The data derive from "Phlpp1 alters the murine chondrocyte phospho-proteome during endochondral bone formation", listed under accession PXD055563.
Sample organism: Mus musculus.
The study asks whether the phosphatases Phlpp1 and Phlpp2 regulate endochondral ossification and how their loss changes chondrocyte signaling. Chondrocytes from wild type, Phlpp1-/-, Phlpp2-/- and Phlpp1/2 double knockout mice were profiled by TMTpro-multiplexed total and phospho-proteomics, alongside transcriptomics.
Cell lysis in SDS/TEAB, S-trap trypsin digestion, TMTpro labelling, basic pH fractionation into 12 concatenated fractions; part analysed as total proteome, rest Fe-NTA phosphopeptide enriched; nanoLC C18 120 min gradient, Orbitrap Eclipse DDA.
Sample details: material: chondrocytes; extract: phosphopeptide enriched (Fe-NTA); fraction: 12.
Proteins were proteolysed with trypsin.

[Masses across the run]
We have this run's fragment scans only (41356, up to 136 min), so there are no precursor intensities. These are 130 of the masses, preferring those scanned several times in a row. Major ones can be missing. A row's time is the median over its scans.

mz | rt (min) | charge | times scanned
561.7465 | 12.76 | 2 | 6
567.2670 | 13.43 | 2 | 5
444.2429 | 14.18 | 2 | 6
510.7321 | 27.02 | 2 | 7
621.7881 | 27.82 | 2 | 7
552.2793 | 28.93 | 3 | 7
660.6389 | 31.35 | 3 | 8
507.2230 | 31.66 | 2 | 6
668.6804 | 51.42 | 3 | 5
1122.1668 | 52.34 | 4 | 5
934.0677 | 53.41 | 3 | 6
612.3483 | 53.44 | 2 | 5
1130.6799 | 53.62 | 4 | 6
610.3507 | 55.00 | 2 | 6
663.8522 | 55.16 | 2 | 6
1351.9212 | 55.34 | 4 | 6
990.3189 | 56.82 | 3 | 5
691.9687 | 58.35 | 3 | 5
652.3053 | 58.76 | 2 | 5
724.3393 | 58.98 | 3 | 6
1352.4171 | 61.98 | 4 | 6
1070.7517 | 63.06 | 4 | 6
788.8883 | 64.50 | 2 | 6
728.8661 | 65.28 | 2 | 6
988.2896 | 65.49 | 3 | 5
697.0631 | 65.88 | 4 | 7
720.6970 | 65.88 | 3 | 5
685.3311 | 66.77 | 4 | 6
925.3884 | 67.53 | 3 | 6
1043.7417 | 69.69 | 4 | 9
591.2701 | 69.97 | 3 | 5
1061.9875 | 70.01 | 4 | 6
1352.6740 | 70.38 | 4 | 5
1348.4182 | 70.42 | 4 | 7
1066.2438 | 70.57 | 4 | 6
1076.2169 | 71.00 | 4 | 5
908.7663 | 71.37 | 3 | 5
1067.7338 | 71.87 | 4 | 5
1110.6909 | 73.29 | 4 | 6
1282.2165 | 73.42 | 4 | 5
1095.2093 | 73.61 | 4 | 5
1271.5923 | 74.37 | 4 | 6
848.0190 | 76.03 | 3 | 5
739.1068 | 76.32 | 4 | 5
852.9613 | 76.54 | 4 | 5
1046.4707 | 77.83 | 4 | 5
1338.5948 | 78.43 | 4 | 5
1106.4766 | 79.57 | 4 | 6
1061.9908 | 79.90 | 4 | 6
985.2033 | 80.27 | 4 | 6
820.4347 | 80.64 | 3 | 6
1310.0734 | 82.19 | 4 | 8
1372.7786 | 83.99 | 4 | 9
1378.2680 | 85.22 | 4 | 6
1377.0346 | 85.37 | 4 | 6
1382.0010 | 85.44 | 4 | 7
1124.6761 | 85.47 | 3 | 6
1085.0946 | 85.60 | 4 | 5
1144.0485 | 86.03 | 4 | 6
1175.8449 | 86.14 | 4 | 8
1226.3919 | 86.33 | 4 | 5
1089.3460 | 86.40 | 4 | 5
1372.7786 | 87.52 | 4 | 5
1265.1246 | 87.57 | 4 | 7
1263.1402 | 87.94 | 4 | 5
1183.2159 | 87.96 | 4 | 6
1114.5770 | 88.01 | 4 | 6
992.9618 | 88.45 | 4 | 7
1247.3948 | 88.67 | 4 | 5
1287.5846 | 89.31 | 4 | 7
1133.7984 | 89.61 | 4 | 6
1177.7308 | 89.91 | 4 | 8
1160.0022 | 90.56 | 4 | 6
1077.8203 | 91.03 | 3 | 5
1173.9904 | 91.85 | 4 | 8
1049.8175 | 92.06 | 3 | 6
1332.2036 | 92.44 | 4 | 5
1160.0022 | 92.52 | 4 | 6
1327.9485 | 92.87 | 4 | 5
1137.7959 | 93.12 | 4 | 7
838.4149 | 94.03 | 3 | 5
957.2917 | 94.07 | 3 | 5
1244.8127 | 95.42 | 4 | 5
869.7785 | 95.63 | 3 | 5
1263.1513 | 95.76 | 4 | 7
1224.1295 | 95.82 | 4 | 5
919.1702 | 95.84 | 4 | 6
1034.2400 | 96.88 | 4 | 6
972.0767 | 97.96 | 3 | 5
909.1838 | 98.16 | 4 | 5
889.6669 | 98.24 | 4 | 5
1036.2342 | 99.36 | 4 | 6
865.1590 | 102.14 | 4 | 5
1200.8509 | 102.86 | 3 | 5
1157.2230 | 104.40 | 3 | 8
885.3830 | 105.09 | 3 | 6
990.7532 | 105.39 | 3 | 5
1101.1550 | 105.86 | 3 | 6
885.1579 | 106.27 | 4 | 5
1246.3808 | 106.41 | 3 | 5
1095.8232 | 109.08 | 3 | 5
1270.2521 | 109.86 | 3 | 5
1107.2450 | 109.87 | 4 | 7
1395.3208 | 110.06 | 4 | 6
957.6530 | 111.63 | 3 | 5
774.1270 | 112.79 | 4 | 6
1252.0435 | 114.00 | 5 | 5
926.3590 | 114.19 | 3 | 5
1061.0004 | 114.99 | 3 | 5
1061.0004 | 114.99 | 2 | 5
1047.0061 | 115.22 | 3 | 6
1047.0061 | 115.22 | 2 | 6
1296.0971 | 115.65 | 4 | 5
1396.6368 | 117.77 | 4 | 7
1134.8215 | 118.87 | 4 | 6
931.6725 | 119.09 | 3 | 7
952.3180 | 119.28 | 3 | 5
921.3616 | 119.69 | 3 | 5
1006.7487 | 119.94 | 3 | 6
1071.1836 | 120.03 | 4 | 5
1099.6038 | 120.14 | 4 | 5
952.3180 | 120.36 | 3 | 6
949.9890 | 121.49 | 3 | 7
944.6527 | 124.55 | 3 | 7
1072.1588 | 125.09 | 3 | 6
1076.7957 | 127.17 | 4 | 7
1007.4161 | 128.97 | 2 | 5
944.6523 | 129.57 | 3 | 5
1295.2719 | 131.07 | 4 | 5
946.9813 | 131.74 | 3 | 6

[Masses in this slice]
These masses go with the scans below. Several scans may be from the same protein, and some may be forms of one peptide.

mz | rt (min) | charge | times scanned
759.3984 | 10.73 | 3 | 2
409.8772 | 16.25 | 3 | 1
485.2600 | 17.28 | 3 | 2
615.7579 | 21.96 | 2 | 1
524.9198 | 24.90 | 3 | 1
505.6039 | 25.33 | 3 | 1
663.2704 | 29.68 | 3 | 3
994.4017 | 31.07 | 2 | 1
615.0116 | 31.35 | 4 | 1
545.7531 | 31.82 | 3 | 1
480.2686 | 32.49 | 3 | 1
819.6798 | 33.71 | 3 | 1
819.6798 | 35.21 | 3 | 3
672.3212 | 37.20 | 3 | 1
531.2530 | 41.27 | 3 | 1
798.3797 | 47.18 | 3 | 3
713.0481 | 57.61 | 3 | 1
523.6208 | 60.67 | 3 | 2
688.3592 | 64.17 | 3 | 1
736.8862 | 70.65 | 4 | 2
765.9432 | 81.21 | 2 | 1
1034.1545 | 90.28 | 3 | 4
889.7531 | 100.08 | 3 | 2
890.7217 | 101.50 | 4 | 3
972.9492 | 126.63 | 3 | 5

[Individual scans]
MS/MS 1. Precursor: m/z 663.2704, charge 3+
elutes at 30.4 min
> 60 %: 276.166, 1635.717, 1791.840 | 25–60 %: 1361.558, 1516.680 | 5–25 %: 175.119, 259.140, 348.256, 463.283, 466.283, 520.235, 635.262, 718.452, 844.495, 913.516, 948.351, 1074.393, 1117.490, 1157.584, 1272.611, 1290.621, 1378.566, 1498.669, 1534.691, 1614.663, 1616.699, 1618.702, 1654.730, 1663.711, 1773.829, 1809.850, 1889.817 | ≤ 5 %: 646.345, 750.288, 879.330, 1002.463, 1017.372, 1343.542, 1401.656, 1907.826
Peptide: [TMTpro]-ASVRGS[Phospho]S[Phospho]EDDEDTR
Certainty: 99%
Competing matches: none found
Interpreted peaks: 175.119 -> y(1) | 276.166 -> y(2) | 520.235 -> y(4) | 635.262 -> y(5) | 750.288 -> y(6) | 879.330 -> y(7) | 463.283 -> b(2) | 718.452 -> b(4) | 259.140 -> y(2)-NH3 | 948.351 -> y(8)-H3PO4 | 844.495 -> b(6)-H3PO4 | 1614.663 -> b(12)-H3PO4 | 348.256 -> a(1)

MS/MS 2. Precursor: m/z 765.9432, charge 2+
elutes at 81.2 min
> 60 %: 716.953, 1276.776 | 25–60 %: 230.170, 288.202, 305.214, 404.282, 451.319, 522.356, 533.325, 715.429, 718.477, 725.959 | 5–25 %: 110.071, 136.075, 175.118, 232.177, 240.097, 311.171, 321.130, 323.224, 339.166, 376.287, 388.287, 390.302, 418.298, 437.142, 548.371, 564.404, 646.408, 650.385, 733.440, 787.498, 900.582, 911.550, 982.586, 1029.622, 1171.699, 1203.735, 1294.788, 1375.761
Peptide: [TMTpro]-VELS[Phospho]PVAK[TMTpro]
Certainty: 99%
Competing matches: none found
Interpreted peaks: 451.319 -> y(1) | 522.356 -> y(2) | 718.477 -> y(4) | 404.282 -> b(1) | 533.325 -> b(2) | 646.408 -> b(3) | 787.498 -> y(5)-H3PO4 | 900.582 -> y(6)-H3PO4 | 1029.622 -> y(7)-H3PO4 | 715.429 -> b(4)-H3PO4 | 911.550 -> b(6)-H3PO4 | 982.586 -> b(7)-H3PO4 | 376.287 -> a(1) | 716.953 -> prec-H3PO4++ | 305.214 -> tag ion

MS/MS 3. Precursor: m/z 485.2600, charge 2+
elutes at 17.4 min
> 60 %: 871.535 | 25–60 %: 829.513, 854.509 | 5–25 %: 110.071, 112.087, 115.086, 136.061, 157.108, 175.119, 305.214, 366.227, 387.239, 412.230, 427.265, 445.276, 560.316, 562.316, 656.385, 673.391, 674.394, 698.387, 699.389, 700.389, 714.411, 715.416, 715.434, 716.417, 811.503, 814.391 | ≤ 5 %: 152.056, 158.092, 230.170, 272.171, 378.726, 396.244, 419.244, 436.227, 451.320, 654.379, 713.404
Peptide: unknown

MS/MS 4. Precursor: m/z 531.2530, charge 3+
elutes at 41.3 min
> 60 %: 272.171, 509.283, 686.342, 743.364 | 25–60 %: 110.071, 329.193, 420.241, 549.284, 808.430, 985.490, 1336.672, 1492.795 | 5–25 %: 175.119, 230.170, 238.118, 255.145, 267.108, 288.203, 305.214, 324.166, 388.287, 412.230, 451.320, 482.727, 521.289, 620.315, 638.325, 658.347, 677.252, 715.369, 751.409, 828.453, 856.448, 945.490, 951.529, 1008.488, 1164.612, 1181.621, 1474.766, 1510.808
Peptide: [TMTpro]-DEHGLEPAS[Phospho]PR
Certainty: 99%
Competing matches: none found
Interpreted peaks: 175.119 -> y(1) | 272.171 -> y(2) | 420.241 -> b(1) | 549.284 -> b(2) | 686.342 -> b(3) | 743.364 -> b(4) | 856.448 -> b(5) | 985.490 -> b(6) | 255.145 -> y(2)-NH3 | 412.230 -> y(4)-H3PO4 | 509.283 -> y(5)-H3PO4 | 638.325 -> y(6)-H3PO4 | 751.409 -> y(7)-H3PO4 | 808.430 -> y(8)-H3PO4 | 945.490 -> y(9)-H3PO4 | 521.289 -> a(2) | 658.347 -> a(3) | 715.369 -> a(4) | 828.453 -> a(5) | 267.108 -> int(EH) | 110.071 -> immonium H | 305.214 -> tag ion

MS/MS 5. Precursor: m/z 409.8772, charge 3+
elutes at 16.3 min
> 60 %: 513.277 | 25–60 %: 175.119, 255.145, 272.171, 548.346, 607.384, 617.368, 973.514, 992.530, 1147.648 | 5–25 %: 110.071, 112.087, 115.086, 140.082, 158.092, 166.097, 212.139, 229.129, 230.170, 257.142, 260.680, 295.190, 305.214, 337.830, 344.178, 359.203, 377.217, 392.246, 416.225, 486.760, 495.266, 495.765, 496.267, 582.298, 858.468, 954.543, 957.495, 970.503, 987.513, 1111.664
Peptide: [TMTpro]-SRS[Phospho]PGSPR
Certainty: 99%
Competing matches: none found
Interpreted peaks: 175.119 -> y(1) | 272.171 -> y(2) | 359.203 -> y(3) | 416.225 -> y(4) | 513.277 -> y(5) | 257.142 -> y(5)++ | 392.246 -> b(1) | 548.346 -> b(2) | 158.092 -> y(1)-NH3 | 255.145 -> y(2)-NH3 | 495.266 -> y(5)-H2O | 582.298 -> y(6)-H3PO4 | 617.368 -> b(3)-H3PO4 | 858.468 -> b(6)-H3PO4 | 377.217 -> prec-H3PO4+++ | 112.087 -> immonium R-NH3 | 305.214 -> tag ion

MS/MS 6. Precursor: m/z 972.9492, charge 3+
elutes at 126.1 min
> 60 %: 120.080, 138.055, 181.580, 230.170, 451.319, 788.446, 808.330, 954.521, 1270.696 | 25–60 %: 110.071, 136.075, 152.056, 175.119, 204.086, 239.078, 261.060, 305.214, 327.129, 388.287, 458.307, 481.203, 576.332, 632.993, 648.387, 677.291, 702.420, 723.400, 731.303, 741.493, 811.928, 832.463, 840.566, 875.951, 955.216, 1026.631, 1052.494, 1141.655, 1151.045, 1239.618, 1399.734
Peptide: unassigned

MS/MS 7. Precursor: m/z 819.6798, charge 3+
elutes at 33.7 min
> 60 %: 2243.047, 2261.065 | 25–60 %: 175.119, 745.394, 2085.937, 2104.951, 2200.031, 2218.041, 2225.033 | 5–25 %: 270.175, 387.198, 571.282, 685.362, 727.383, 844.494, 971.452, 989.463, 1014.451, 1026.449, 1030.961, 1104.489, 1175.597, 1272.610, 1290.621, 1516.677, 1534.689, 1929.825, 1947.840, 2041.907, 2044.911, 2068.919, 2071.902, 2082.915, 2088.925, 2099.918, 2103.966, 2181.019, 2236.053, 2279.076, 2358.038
Peptide: [TMTpro]-ASVRGSS[Phospho]EDDEDTRT[Phospho]PDR
Certainty: 25%
Competing matches: [TMTpro]-AS[Phospho]VRGSSEDDEDTRT[Phospho]PDR [20%]; [TMTpro]-ASVRGS[Phospho]SEDDEDTRT[Phospho]PDR [15%]; [TMTpro]-ASVRGSS[Phospho]EDDEDT[Phospho]RTPDR [5%]; anything else [35%]
Same sequence; the site is what is uncertain.
Interpreted peaks (first sequence): 175.119 -> y(1) | 387.198 -> y(3) | 727.383 -> y(6)-H3PO4 | 971.452 -> y(8)-H3PO4 | 844.494 -> b(6)-H2O | 1175.597 -> b(9)-H3PO4 | 1290.621 -> b(10)-H3PO4 | 1534.689 -> b(12)-H3PO4

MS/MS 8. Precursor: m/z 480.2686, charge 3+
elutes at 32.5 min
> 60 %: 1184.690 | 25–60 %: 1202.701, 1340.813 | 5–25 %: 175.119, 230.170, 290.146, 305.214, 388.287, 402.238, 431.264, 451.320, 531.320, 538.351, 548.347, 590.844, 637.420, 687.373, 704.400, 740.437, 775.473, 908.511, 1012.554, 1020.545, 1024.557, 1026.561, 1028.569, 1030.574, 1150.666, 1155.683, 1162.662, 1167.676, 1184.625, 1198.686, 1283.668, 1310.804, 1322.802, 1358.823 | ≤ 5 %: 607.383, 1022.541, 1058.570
Peptide: [TMTpro]-SRSS[Phospho]VSK[TMTpro]
Certainty: 65%
Competing matches: [TMTpro]-SRS[Phospho]SVSK[TMTpro] [35%]
Same sequence; the site is what is uncertain.
Interpreted peaks (first sequence): 451.320 -> y(1) | 538.351 -> y(2) | 637.420 -> y(3) | 548.347 -> b(2) | 531.320 -> b(2)-NH3 | 704.400 -> b(4)-H3PO4 | 402.238 -> b(5)-H3PO4++ | 607.383 -> a(3) | 305.214 -> tag ion

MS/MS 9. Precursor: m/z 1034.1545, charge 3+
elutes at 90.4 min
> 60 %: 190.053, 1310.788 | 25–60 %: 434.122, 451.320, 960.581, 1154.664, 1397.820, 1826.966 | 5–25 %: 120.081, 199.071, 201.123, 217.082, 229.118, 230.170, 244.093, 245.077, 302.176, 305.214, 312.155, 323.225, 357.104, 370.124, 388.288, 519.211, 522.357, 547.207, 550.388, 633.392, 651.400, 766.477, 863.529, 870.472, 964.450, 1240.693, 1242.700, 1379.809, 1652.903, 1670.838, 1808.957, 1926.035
Peptide: [Acetyl]-M[Oxidation]EDIDQSSLVSSSADS[Phospho]PPRPPPAFK[TMTpro]
Certainty: 40%
Competing matches: [Acetyl]-M[Oxidation]EDIDQSSLVSSS[Phospho]ADSPPRPPPAFK[TMTpro] [40%]; [Acetyl]-M[Oxidation]EDIDQSSLVSS[Phospho]SADSPPRPPPAFK[TMTpro] [15%]
Same sequence; the site is what is uncertain.
Interpreted peaks (first sequence): 451.320 -> y(1) | 766.477 -> y(4) | 863.529 -> y(5) | 960.581 -> y(6) | 1310.788 -> y(9) | 190.053 -> b(1) | 434.122 -> b(3) | 547.207 -> b(4) | 1379.809 -> y(10)-H3PO4 | 1652.903 -> y(13)-H3PO4 | 870.472 -> y(14)-H3PO4++ | 1826.966 -> y(15)-H3PO4 | 1926.035 -> y(16)-H3PO4 | 370.124 -> b(3)-CH4SO | 519.211 -> a(4) | 201.123 -> int(SL) | 217.082 -> int(ED-CO) | 229.118 -> int(DI) | 244.093 -> int(DQ) | 245.077 -> int(ED) | 120.081 -> immonium F | 305.214 -> tag ion

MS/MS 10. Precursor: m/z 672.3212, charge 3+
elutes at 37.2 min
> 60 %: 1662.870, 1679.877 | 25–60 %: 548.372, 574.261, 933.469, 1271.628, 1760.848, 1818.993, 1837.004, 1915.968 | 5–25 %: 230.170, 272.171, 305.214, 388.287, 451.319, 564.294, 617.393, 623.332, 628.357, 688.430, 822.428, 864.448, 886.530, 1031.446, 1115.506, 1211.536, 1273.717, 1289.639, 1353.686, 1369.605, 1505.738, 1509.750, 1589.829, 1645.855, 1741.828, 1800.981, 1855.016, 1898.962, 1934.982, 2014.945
Peptide: [TMTpro]-GSDGSRS[Phospho]PTAS[Phospho]PK[TMTpro]
Certainty: 90%
Competing matches: none found
Interpreted peaks: 451.319 -> y(1) | 548.372 -> y(2) | 564.294 -> b(3) | 864.448 -> b(6) | 1031.446 -> b(7) | 617.393 -> y(3)-H3PO4 | 688.430 -> y(4)-H3PO4 | 886.530 -> y(6)-H3PO4 | 1353.686 -> y(10)-H3PO4 | 933.469 -> b(7)-H3PO4 | 1211.536 -> b(9)-H2O | 1369.605 -> b(11)-H3PO4 | 2014.945 -> prec | 305.214 -> tag ion

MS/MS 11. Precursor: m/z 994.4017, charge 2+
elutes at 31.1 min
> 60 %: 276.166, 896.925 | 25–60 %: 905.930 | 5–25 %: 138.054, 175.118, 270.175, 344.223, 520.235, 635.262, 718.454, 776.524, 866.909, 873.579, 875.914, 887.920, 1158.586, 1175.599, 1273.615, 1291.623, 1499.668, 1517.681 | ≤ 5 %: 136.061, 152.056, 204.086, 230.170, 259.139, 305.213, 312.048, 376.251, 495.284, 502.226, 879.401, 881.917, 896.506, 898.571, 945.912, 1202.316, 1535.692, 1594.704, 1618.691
The same neutral mass as scan 1, in a different charge state. The peaks in common include that scan's b(4), y(1), y(2), y(4) and y(5).
Peptide: [TMTpro]-ASVRGS[Phospho]S[Phospho]EDDEDTR
Certainty: 80%
Competing matches: [TMTpro]-AS[Phospho]VRGSS[Phospho]EDDEDTR [5%]; [TMTpro]-AS[Phospho]VRGS[Phospho]SEDDEDTR [5%]
Same sequence; the site is what is uncertain.
Interpreted peaks (first sequence): 175.118 -> y(1) | 276.166 -> y(2) | 520.235 -> y(4) | 635.262 -> y(5) | 376.251 -> b(1) | 718.454 -> b(4) | 259.139 -> y(2)-NH3 | 502.226 -> y(4)-H2O | 305.213 -> tag ion

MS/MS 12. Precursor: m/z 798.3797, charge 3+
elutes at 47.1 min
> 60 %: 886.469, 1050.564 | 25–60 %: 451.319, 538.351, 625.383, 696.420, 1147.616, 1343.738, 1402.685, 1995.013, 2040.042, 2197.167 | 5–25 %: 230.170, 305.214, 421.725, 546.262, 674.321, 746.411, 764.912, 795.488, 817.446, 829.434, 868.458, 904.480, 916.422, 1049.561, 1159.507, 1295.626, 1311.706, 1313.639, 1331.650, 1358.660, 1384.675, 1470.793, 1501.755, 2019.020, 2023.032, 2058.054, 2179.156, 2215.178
Peptide: [TMTpro]-TS[Phospho]RDASPSSS[Phospho]SAVASSK[TMTpro]
Certainty: 10%
Competing matches: [TMTpro]-TS[Phospho]RDASPSSSS[Phospho]AVASSK[TMTpro] [10%]; [TMTpro]-TS[Phospho]RDASPS[Phospho]SSSAVASSK[TMTpro] [10%]; [TMTpro]-TS[Phospho]RDASPSS[Phospho]SSAVASSK[TMTpro] [10%]; anything else [60%]
Same sequence; the site is what is uncertain.
Interpreted peaks (first sequence): 451.319 -> y(1) | 538.351 -> y(2) | 625.383 -> y(3) | 696.420 -> y(4) | 795.488 -> y(5) | 746.411 -> b(4)-H3PO4 | 817.446 -> b(5)-H3PO4 | 904.480 -> b(6)-H3PO4 | 305.214 -> tag ion

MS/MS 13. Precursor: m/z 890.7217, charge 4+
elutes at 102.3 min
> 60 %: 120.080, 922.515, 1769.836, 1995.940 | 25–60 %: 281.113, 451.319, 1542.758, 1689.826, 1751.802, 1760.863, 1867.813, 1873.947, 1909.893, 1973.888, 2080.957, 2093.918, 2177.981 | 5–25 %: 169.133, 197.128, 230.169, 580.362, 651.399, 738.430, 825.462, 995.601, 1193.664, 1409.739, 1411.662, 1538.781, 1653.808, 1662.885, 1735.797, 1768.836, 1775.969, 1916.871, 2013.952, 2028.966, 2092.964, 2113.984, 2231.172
Peptide: [TMTpro]-RRGSGS[Phospho]VDETLFALPAASEPVIPSSAEK[TMTpro]
Certainty: 40%
Competing matches: [TMTpro]-RRGSGSVDET[Phospho]LFALPAASEPVIPSSAEK[TMTpro] [30%]; [TMTpro]-RRGS[Phospho]GSVDETLFALPAASEPVIPSSAEK[TMTpro] [20%]
Same sequence; the site is what is uncertain.
Interpreted peaks (first sequence): 451.319 -> y(1) | 580.362 -> y(2) | 651.399 -> y(3) | 738.430 -> y(4) | 825.462 -> y(5) | 922.515 -> y(6) | 1542.758 -> b(11) | 1689.826 -> b(12) | 1760.863 -> b(13) | 1873.947 -> b(14) | 1411.662 -> b(10)-H2O | 1662.885 -> b(13)-H3PO4 | 1775.969 -> b(14)-H3PO4 | 2231.172 -> b(19)-H3PO4 | 169.133 -> int(PV-CO) | 197.128 -> int(PV) | 120.080 -> immonium F

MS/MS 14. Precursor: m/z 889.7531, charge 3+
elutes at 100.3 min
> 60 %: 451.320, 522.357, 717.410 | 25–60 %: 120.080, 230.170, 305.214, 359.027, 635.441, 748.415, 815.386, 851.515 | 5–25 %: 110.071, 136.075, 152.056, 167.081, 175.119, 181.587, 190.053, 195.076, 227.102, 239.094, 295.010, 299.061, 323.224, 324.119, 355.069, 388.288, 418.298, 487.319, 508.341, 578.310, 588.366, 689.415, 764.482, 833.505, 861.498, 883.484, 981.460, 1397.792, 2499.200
Peptide: [TMTpro]-LS[Phospho]TEPS[Phospho]PEFSNYSEIAK[TMTpro]
Certainty: 75%
Competing matches: [TMTpro]-LST[Phospho]EPS[Phospho]PEFSNYSEIAK[TMTpro] [15%]; [TMTpro]-LS[Phospho]TEPSPEFS[Phospho]NYSEIAK[TMTpro] [5%]
Same sequence; the site is what is uncertain.
Interpreted peaks (first sequence): 451.320 -> y(1) | 522.357 -> y(2) | 635.441 -> y(3) | 764.482 -> y(4) | 851.515 -> y(5) | 418.298 -> b(1) | 815.386 -> b(4) | 833.505 -> y(5)-H2O | 487.319 -> b(2)-H3PO4 | 588.366 -> b(3)-H3PO4 | 717.410 -> b(4)-H3PO4 | 981.460 -> b(6)-H3PO4 | 227.102 -> int(EP) | 120.080 -> immonium F | 136.075 -> immonium Y | 305.214 -> tag ion

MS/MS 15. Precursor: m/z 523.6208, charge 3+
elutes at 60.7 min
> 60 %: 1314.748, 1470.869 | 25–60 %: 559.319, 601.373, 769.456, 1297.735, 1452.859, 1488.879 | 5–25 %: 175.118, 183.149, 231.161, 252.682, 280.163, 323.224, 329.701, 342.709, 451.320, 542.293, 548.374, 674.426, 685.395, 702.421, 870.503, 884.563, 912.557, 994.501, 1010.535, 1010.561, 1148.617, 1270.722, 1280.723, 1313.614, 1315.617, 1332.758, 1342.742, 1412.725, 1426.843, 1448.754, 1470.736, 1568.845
Peptide: [TMTpro]-RAS[Phospho]TPLPLSSR
Certainty: 85%
Competing matches: [TMTpro]-RAST[Phospho]PLPLSSR [15%]
Same sequence; the site is what is uncertain.
Interpreted peaks (first sequence): 175.118 -> y(1) | 559.319 -> y(5) | 280.163 -> y(5)++ | 769.456 -> y(7) | 870.503 -> y(8) | 231.161 -> b(1)++ | 1010.535 -> b(6) | 542.293 -> y(5)-NH3 | 1010.561 -> y(10)-H3PO4 | 601.373 -> b(3)-H3PO4 | 702.421 -> b(4)-H3PO4 | 912.557 -> b(6)-H3PO4 | 1568.845 -> prec

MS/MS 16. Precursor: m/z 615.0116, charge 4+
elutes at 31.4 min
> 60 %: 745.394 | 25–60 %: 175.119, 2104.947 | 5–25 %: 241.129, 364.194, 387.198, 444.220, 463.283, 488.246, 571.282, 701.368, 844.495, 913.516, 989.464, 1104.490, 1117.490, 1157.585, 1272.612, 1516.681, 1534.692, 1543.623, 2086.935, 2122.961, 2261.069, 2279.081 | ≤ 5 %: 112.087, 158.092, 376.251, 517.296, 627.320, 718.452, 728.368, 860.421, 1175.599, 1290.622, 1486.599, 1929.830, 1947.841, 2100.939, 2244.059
Against scan 1, the neutral mass is about 469.23 Da heavier. Shared peaks include that scan's b(2), b(4) and y(1). Shifted by that mass: that scan's y(2) to 745.394 (y(6) here), y(4) to 989.464 (y(8) here), y(5) to 1104.490 (y(9) here).
Peptide: [TMTpro]-ASVRGS[Phospho]S[Phospho]EDDEDTRTPDR
Certainty: 99%
Competing matches: none found
Interpreted peaks: 175.119 -> y(1) | 387.198 -> y(3) | 488.246 -> y(4) | 745.394 -> y(6) | 860.421 -> y(7) | 989.464 -> y(8) | 1104.490 -> y(9) | 376.251 -> b(1) | 463.283 -> b(2) | 718.452 -> b(4) | 158.092 -> y(1)-NH3 | 627.320 -> y(5)-NH3 | 728.368 -> y(6)-NH3 | 364.194 -> y(6)-H2O++ | 844.495 -> b(6)-H3PO4 | 112.087 -> immonium R-NH3

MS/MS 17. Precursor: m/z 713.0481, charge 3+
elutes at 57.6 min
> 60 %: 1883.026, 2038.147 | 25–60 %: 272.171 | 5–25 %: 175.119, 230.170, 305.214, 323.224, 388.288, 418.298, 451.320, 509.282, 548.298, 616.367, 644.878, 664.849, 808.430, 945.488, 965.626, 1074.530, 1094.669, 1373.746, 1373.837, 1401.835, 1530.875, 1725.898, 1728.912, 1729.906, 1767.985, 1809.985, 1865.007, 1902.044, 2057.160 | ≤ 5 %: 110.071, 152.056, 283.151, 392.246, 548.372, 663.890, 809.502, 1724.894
Relative to scan 4, this peptide measures about 545.39 Da heavier. Recurring here: that scan's y(1) and y(2). Shifted by that mass: that scan's b(1) to 965.626 (b(3) here), b(2) to 1094.669 (b(4) here), b(5) to 1401.835 (b(7) here), b(6) to 1530.875 (b(8) here).
Peptide: [TMTpro]-LK[TMTpro]DEHGLEPAS[Phospho]PR
Certainty: 99%
Competing matches: none found
Interpreted peaks: 175.119 -> y(1) | 272.171 -> y(2) | 418.298 -> b(1) | 965.626 -> b(3) | 1094.669 -> b(4) | 616.367 -> b(5)++ | 644.878 -> b(6)++ | 1401.835 -> b(7) | 1530.875 -> b(8) | 509.282 -> y(5)-H3PO4 | 808.430 -> y(8)-H3PO4 | 945.488 -> y(9)-H3PO4 | 1074.530 -> y(10)-H3PO4 | 1767.985 -> b(11)-H3PO4 | 1373.837 -> a(7) | 110.071 -> immonium H | 305.214 -> tag ion

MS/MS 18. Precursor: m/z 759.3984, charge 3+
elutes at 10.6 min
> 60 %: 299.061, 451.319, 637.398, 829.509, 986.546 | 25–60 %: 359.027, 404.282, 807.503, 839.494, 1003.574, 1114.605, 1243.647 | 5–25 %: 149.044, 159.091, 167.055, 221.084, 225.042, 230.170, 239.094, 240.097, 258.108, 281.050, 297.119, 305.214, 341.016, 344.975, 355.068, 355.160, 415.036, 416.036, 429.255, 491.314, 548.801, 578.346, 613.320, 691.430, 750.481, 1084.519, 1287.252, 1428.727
Peptide: [TMTpro]-VSSLS[Phospho]PEQEQGLWK[TMTpro]
Certainty: 99%
Competing matches: none found
Interpreted peaks: 451.319 -> y(1) | 637.398 -> y(2) | 750.481 -> y(3) | 807.503 -> y(4) | 404.282 -> b(1) | 491.314 -> b(2) | 578.346 -> b(3) | 691.430 -> b(4) | 1084.519 -> b(7) | 986.546 -> b(7)-H3PO4 | 1114.605 -> b(8)-H3PO4 | 1243.647 -> b(9)-H3PO4 | 1428.727 -> b(11)-H3PO4 | 240.097 -> int(EQ-H2O) | 258.108 -> int(EQ) | 355.160 -> int(PEQ) | 159.091 -> immonium W | 305.214 -> tag ion

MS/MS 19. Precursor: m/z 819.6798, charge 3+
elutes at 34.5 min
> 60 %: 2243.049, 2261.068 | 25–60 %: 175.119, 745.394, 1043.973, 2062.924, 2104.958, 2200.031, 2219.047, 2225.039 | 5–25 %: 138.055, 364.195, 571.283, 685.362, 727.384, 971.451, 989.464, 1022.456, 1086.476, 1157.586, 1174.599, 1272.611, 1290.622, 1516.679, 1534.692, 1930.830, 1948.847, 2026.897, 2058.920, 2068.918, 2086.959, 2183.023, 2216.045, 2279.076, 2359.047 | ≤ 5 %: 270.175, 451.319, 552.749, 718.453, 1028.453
Peptide: [TMTpro]-ASVRGS[Phospho]SEDDEDTRT[Phospho]PDR
Certainty: 30%
Competing matches: [TMTpro]-ASVRGSS[Phospho]EDDEDTRT[Phospho]PDR [25%]; [TMTpro]-ASVRGS[Phospho]SEDDEDT[Phospho]RTPDR [10%]; [TMTpro]-ASVRGSS[Phospho]EDDEDT[Phospho]RTPDR [10%]; anything else [25%]
Same sequence; the site is what is uncertain.
Interpreted peaks (first sequence): 175.119 -> y(1) | 718.453 -> b(4) | 727.384 -> y(6)-H3PO4 | 364.195 -> y(6)-H3PO4++ | 971.451 -> y(8)-H3PO4 | 1086.476 -> y(9)-H3PO4 | 1290.622 -> b(10)-H3PO4 | 1534.692 -> b(12)-H3PO4

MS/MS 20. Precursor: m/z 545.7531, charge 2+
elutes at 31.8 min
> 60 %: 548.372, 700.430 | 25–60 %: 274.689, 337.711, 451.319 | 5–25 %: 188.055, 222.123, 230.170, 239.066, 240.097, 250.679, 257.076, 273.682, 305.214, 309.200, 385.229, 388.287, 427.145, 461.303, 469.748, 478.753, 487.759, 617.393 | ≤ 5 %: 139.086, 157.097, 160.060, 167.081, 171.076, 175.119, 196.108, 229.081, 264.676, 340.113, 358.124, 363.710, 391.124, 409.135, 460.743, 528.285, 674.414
Peptide: none found

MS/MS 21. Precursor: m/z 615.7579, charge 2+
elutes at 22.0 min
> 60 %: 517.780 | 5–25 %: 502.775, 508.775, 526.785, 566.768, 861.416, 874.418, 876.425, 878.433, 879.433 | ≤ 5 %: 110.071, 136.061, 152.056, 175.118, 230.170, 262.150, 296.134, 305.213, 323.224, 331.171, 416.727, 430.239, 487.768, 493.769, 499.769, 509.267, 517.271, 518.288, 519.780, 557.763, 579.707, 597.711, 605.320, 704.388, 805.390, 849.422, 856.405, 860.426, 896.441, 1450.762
Peptide: [TMTpro]-S[Phospho]GSSVS[Phospho]SR
Certainty: 45%
Competing matches: [TMTpro]-SGS[Phospho]SVS[Phospho]SR [35%]; anything else [20%]
Same sequence; the site is what is uncertain.
Interpreted peaks (first sequence): 175.118 -> y(1) | 262.150 -> y(2) | 331.171 -> y(3)-H3PO4 | 430.239 -> y(4)-H3PO4 | 517.271 -> y(5)-H3PO4 | 518.288 -> b(3)-H3PO4 | 605.320 -> b(4)-H3PO4 | 704.388 -> b(5)-H3PO4 | 566.768 -> prec-H3PO4++ | 305.213 -> tag ion

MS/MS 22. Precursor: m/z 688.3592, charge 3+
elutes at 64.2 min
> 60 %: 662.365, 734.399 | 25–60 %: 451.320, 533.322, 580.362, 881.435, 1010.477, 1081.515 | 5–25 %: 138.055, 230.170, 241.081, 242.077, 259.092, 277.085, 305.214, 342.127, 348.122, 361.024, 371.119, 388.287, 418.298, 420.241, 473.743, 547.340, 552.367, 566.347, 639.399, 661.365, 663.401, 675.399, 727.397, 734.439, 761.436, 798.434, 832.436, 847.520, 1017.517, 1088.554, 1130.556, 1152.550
Peptide: [TMTpro]-TQEAM[Oxidation]EAALAM[Oxidation]EK[TMTpro]
Certainty: 99%
Competing matches: none found
Interpreted peaks: 451.320 -> y(1) | 580.362 -> y(2) | 727.397 -> y(3) | 798.434 -> y(4) | 734.399 -> b(4) | 881.435 -> b(5) | 1010.477 -> b(6) | 1081.515 -> b(7) | 1152.550 -> b(8) | 663.401 -> y(3)-CH4SO | 734.439 -> y(4)-CH4SO | 847.520 -> y(5)-CH4SO | 1017.517 -> b(7)-CH4SO | 1088.554 -> b(8)-CH4SO | 277.085 -> int(M[Oxidation]E) | 348.122 -> int(EAM[Oxidation]) | 305.214 -> tag ion

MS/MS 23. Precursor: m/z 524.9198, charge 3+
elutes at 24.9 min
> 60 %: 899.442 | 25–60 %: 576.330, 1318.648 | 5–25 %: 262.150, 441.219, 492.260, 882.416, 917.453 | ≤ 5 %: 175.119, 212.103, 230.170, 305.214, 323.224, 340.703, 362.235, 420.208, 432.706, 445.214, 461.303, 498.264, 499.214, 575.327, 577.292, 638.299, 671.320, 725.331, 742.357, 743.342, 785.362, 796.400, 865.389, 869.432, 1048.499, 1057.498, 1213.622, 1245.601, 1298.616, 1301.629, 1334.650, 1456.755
Peptide: [TMTpro]-GVDPNSRNS[Phospho]SR
Certainty: 75%
Competing matches: [TMTpro]-GVDPNS[Phospho]RNSSR [20%]
Same sequence; the site is what is uncertain.
Interpreted peaks (first sequence): 175.119 -> y(1) | 262.150 -> y(2) | 499.214 -> y(8)++ | 362.235 -> b(1) | 461.303 -> b(2) | 576.330 -> b(3) | 445.214 -> y(4)-H3PO4 | 899.442 -> y(8)-H3PO4 | 1213.622 -> b(9)-H3PO4 | 492.260 -> prec-H3PO4+++ | 212.103 -> int(PN) | 305.214 -> tag ion

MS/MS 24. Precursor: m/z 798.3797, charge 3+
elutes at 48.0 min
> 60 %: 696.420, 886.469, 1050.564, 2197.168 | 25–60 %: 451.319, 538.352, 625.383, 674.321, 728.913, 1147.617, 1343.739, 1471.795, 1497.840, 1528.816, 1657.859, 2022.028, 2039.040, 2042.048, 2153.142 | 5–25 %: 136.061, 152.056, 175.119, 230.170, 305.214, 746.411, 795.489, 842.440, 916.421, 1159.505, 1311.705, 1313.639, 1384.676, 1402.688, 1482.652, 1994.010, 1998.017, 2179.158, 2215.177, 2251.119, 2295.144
Peptide: [TMTpro]-TS[Phospho]RDAS[Phospho]PSSSSAVASSK[TMTpro]
Certainty: 55%
Competing matches: [TMTpro]-T[Phospho]SRDAS[Phospho]PSSSSAVASSK[TMTpro] [25%]; anything else [20%]
Same sequence; the site is what is uncertain.
Interpreted peaks (first sequence): 451.319 -> y(1) | 538.352 -> y(2) | 625.383 -> y(3) | 696.420 -> y(4) | 795.489 -> y(5) | 1311.705 -> y(11) | 746.411 -> b(4)-H3PO4 | 305.214 -> tag ion

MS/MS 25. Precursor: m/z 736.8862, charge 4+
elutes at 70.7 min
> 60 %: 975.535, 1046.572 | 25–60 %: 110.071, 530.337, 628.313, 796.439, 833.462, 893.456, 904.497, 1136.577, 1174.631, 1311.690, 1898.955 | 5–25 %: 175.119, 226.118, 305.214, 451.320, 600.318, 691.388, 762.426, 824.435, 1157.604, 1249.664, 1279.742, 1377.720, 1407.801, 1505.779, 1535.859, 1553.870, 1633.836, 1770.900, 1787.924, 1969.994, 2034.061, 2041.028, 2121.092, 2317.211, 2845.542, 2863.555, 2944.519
Peptide: [TMTpro]-RS[Phospho]PVSPQLQQQHQAAAAAFLQQR
Certainty: 99%
Competing matches: none found
Interpreted peaks: 175.119 -> y(1) | 691.388 -> y(5) | 762.426 -> y(6) | 833.462 -> y(7) | 904.497 -> y(8) | 975.535 -> y(9) | 1046.572 -> y(10) | 1174.631 -> y(11) | 1311.690 -> y(12) | 2034.061 -> y(18) | 2121.092 -> y(19) | 2317.211 -> y(21) | 628.313 -> b(2) | 824.435 -> b(4) | 1136.577 -> b(7) | 1249.664 -> b(8) | 1377.720 -> b(9) | 1505.779 -> b(10) | 1633.836 -> b(11) | 1770.900 -> b(12) | 1898.955 -> b(13) | 1969.994 -> b(14) | 2041.028 -> b(15) | 1157.604 -> y(11)-NH3 | 530.337 -> b(2)-H3PO4 | 893.456 -> b(5)-H2O | 1279.742 -> b(9)-H3PO4 | 1407.801 -> b(10)-H3PO4 | 1535.859 -> b(11)-H3PO4 | 600.318 -> a(2) | 796.439 -> a(4) | 2944.519 -> prec | 226.118 -> int(PQ) | 110.071 -> immonium H | 305.214 -> tag ion

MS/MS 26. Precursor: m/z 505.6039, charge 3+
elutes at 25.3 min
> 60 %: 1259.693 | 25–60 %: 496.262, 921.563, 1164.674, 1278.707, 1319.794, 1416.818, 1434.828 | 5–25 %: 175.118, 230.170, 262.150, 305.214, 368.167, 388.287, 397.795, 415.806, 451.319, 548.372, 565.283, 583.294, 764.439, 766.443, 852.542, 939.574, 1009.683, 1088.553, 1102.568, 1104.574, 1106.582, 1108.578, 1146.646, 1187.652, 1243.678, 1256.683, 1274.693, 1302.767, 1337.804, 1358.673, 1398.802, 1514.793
Peptide: [TMTpro]-K[TMTpro]DS[Phospho]PHSR
Certainty: 99%
Competing matches: none found
Interpreted peaks: 175.118 -> y(1) | 262.150 -> y(2) | 496.262 -> y(4) | 852.542 -> b(2) | 565.283 -> y(5)-H3PO4 | 921.563 -> b(3)-H3PO4 | 1514.793 -> prec | 305.214 -> tag ion

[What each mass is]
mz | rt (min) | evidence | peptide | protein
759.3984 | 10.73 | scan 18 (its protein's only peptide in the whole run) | [TMTpro]-VSSLS[Phospho]PEQEQGLWK[TMTpro] | Fam76b (rests on one peptide)
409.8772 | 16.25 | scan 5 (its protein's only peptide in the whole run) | [TMTpro]-SRS[Phospho]PGSPR | Map3k6 (rests on one peptide)
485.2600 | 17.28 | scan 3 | unknown | -
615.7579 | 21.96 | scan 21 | [TMTpro]-S[Phospho]GSSVS[Phospho]SR (only a guess) | Pphln1, if the peptide is right
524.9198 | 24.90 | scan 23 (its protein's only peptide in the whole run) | [TMTpro]-GVDPNSRNS[Phospho]SR (site uncertain) | Jpt1 (rests on one peptide)
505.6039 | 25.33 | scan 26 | [TMTpro]-K[TMTpro]DS[Phospho]PHSR | Pphln1
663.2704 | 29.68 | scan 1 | [TMTpro]-ASVRGS[Phospho]S[Phospho]EDDEDTR | Lemd2
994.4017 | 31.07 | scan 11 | [TMTpro]-ASVRGS[Phospho]S[Phospho]EDDEDTR (site uncertain) | Lemd2
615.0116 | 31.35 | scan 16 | [TMTpro]-ASVRGS[Phospho]S[Phospho]EDDEDTRTPDR | Lemd2
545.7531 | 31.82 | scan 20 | unknown | -
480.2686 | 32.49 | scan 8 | [TMTpro]-SRSS[Phospho]VSK[TMTpro] (site uncertain) | Rtn4
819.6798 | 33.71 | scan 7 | [TMTpro]-ASVRGSS[Phospho]EDDEDTRT[Phospho]PDR (only a guess) | Lemd2, if the peptide is right
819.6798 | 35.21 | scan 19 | [TMTpro]-ASVRGS[Phospho]SEDDEDTRT[Phospho]PDR (only a guess) | Lemd2, if the peptide is right
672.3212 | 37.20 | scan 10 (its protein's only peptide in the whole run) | [TMTpro]-GSDGSRS[Phospho]PTAS[Phospho]PK[TMTpro] | Pdzrn3 (rests on one peptide)
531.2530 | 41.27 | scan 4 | [TMTpro]-DEHGLEPAS[Phospho]PR | Chd2
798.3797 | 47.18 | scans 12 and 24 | [TMTpro]-TS[Phospho]RDAS[Phospho]PSSSSAVASSK[TMTpro] (uncertain) | Pphln1, if the peptide is right
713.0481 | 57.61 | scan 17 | [TMTpro]-LK[TMTpro]DEHGLEPAS[Phospho]PR | Chd2
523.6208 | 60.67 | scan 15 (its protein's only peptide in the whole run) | [TMTpro]-RAS[Phospho]TPLPLSSR (site uncertain) | Rem1 (rests on one peptide)
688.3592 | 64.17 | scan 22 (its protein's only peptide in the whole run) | [TMTpro]-TQEAM[Oxidation]EAALAM[Oxidation]EK[TMTpro] | Ftl1 (rests on one peptide)
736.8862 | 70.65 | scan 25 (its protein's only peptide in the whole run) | [TMTpro]-RS[Phospho]PVSPQLQQQHQAAAAAFLQQR | Cpeb2 (rests on one peptide)
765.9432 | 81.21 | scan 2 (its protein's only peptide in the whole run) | [TMTpro]-VELS[Phospho]PVAK[TMTpro] | Haus6 (rests on one peptide)
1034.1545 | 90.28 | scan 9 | [Acetyl]-M[Oxidation]EDIDQSSLVSSSADS[Phospho]PPRPPPAFK[TMTpro] (site uncertain) | Rtn4
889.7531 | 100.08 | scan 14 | [TMTpro]-LS[Phospho]TEPS[Phospho]PEFSNYSEIAK[TMTpro] (site uncertain) | Rtn4
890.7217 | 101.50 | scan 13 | [TMTpro]-RRGSGS[Phospho]VDETLFALPAASEPVIPSSAEK[TMTpro] (site uncertain) | Rtn4
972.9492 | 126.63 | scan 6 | unknown | -

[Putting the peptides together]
- Scans 1, 11 and 16: 2 peptides of LEM domain-containing protein 2 (Lemd2, Q6DVA0). These scans cover residues 144-161 of its 511 residues. Scans 7 and 19 may belong here too.
- Scans 4 and 17: 2 peptides of Chromodomain-helicase-DNA-binding protein 2 (Chd2, E9PZM4). These scans cover residues 1355-1367 of its 1827 residues.
- Scans 8, 9, 13 and 14: 4 peptides of Reticulon-4 (Rtn4, Q99P72). These scans cover residues 1-25, 162-189, 685-701 and 911-917 of its 1162 residues.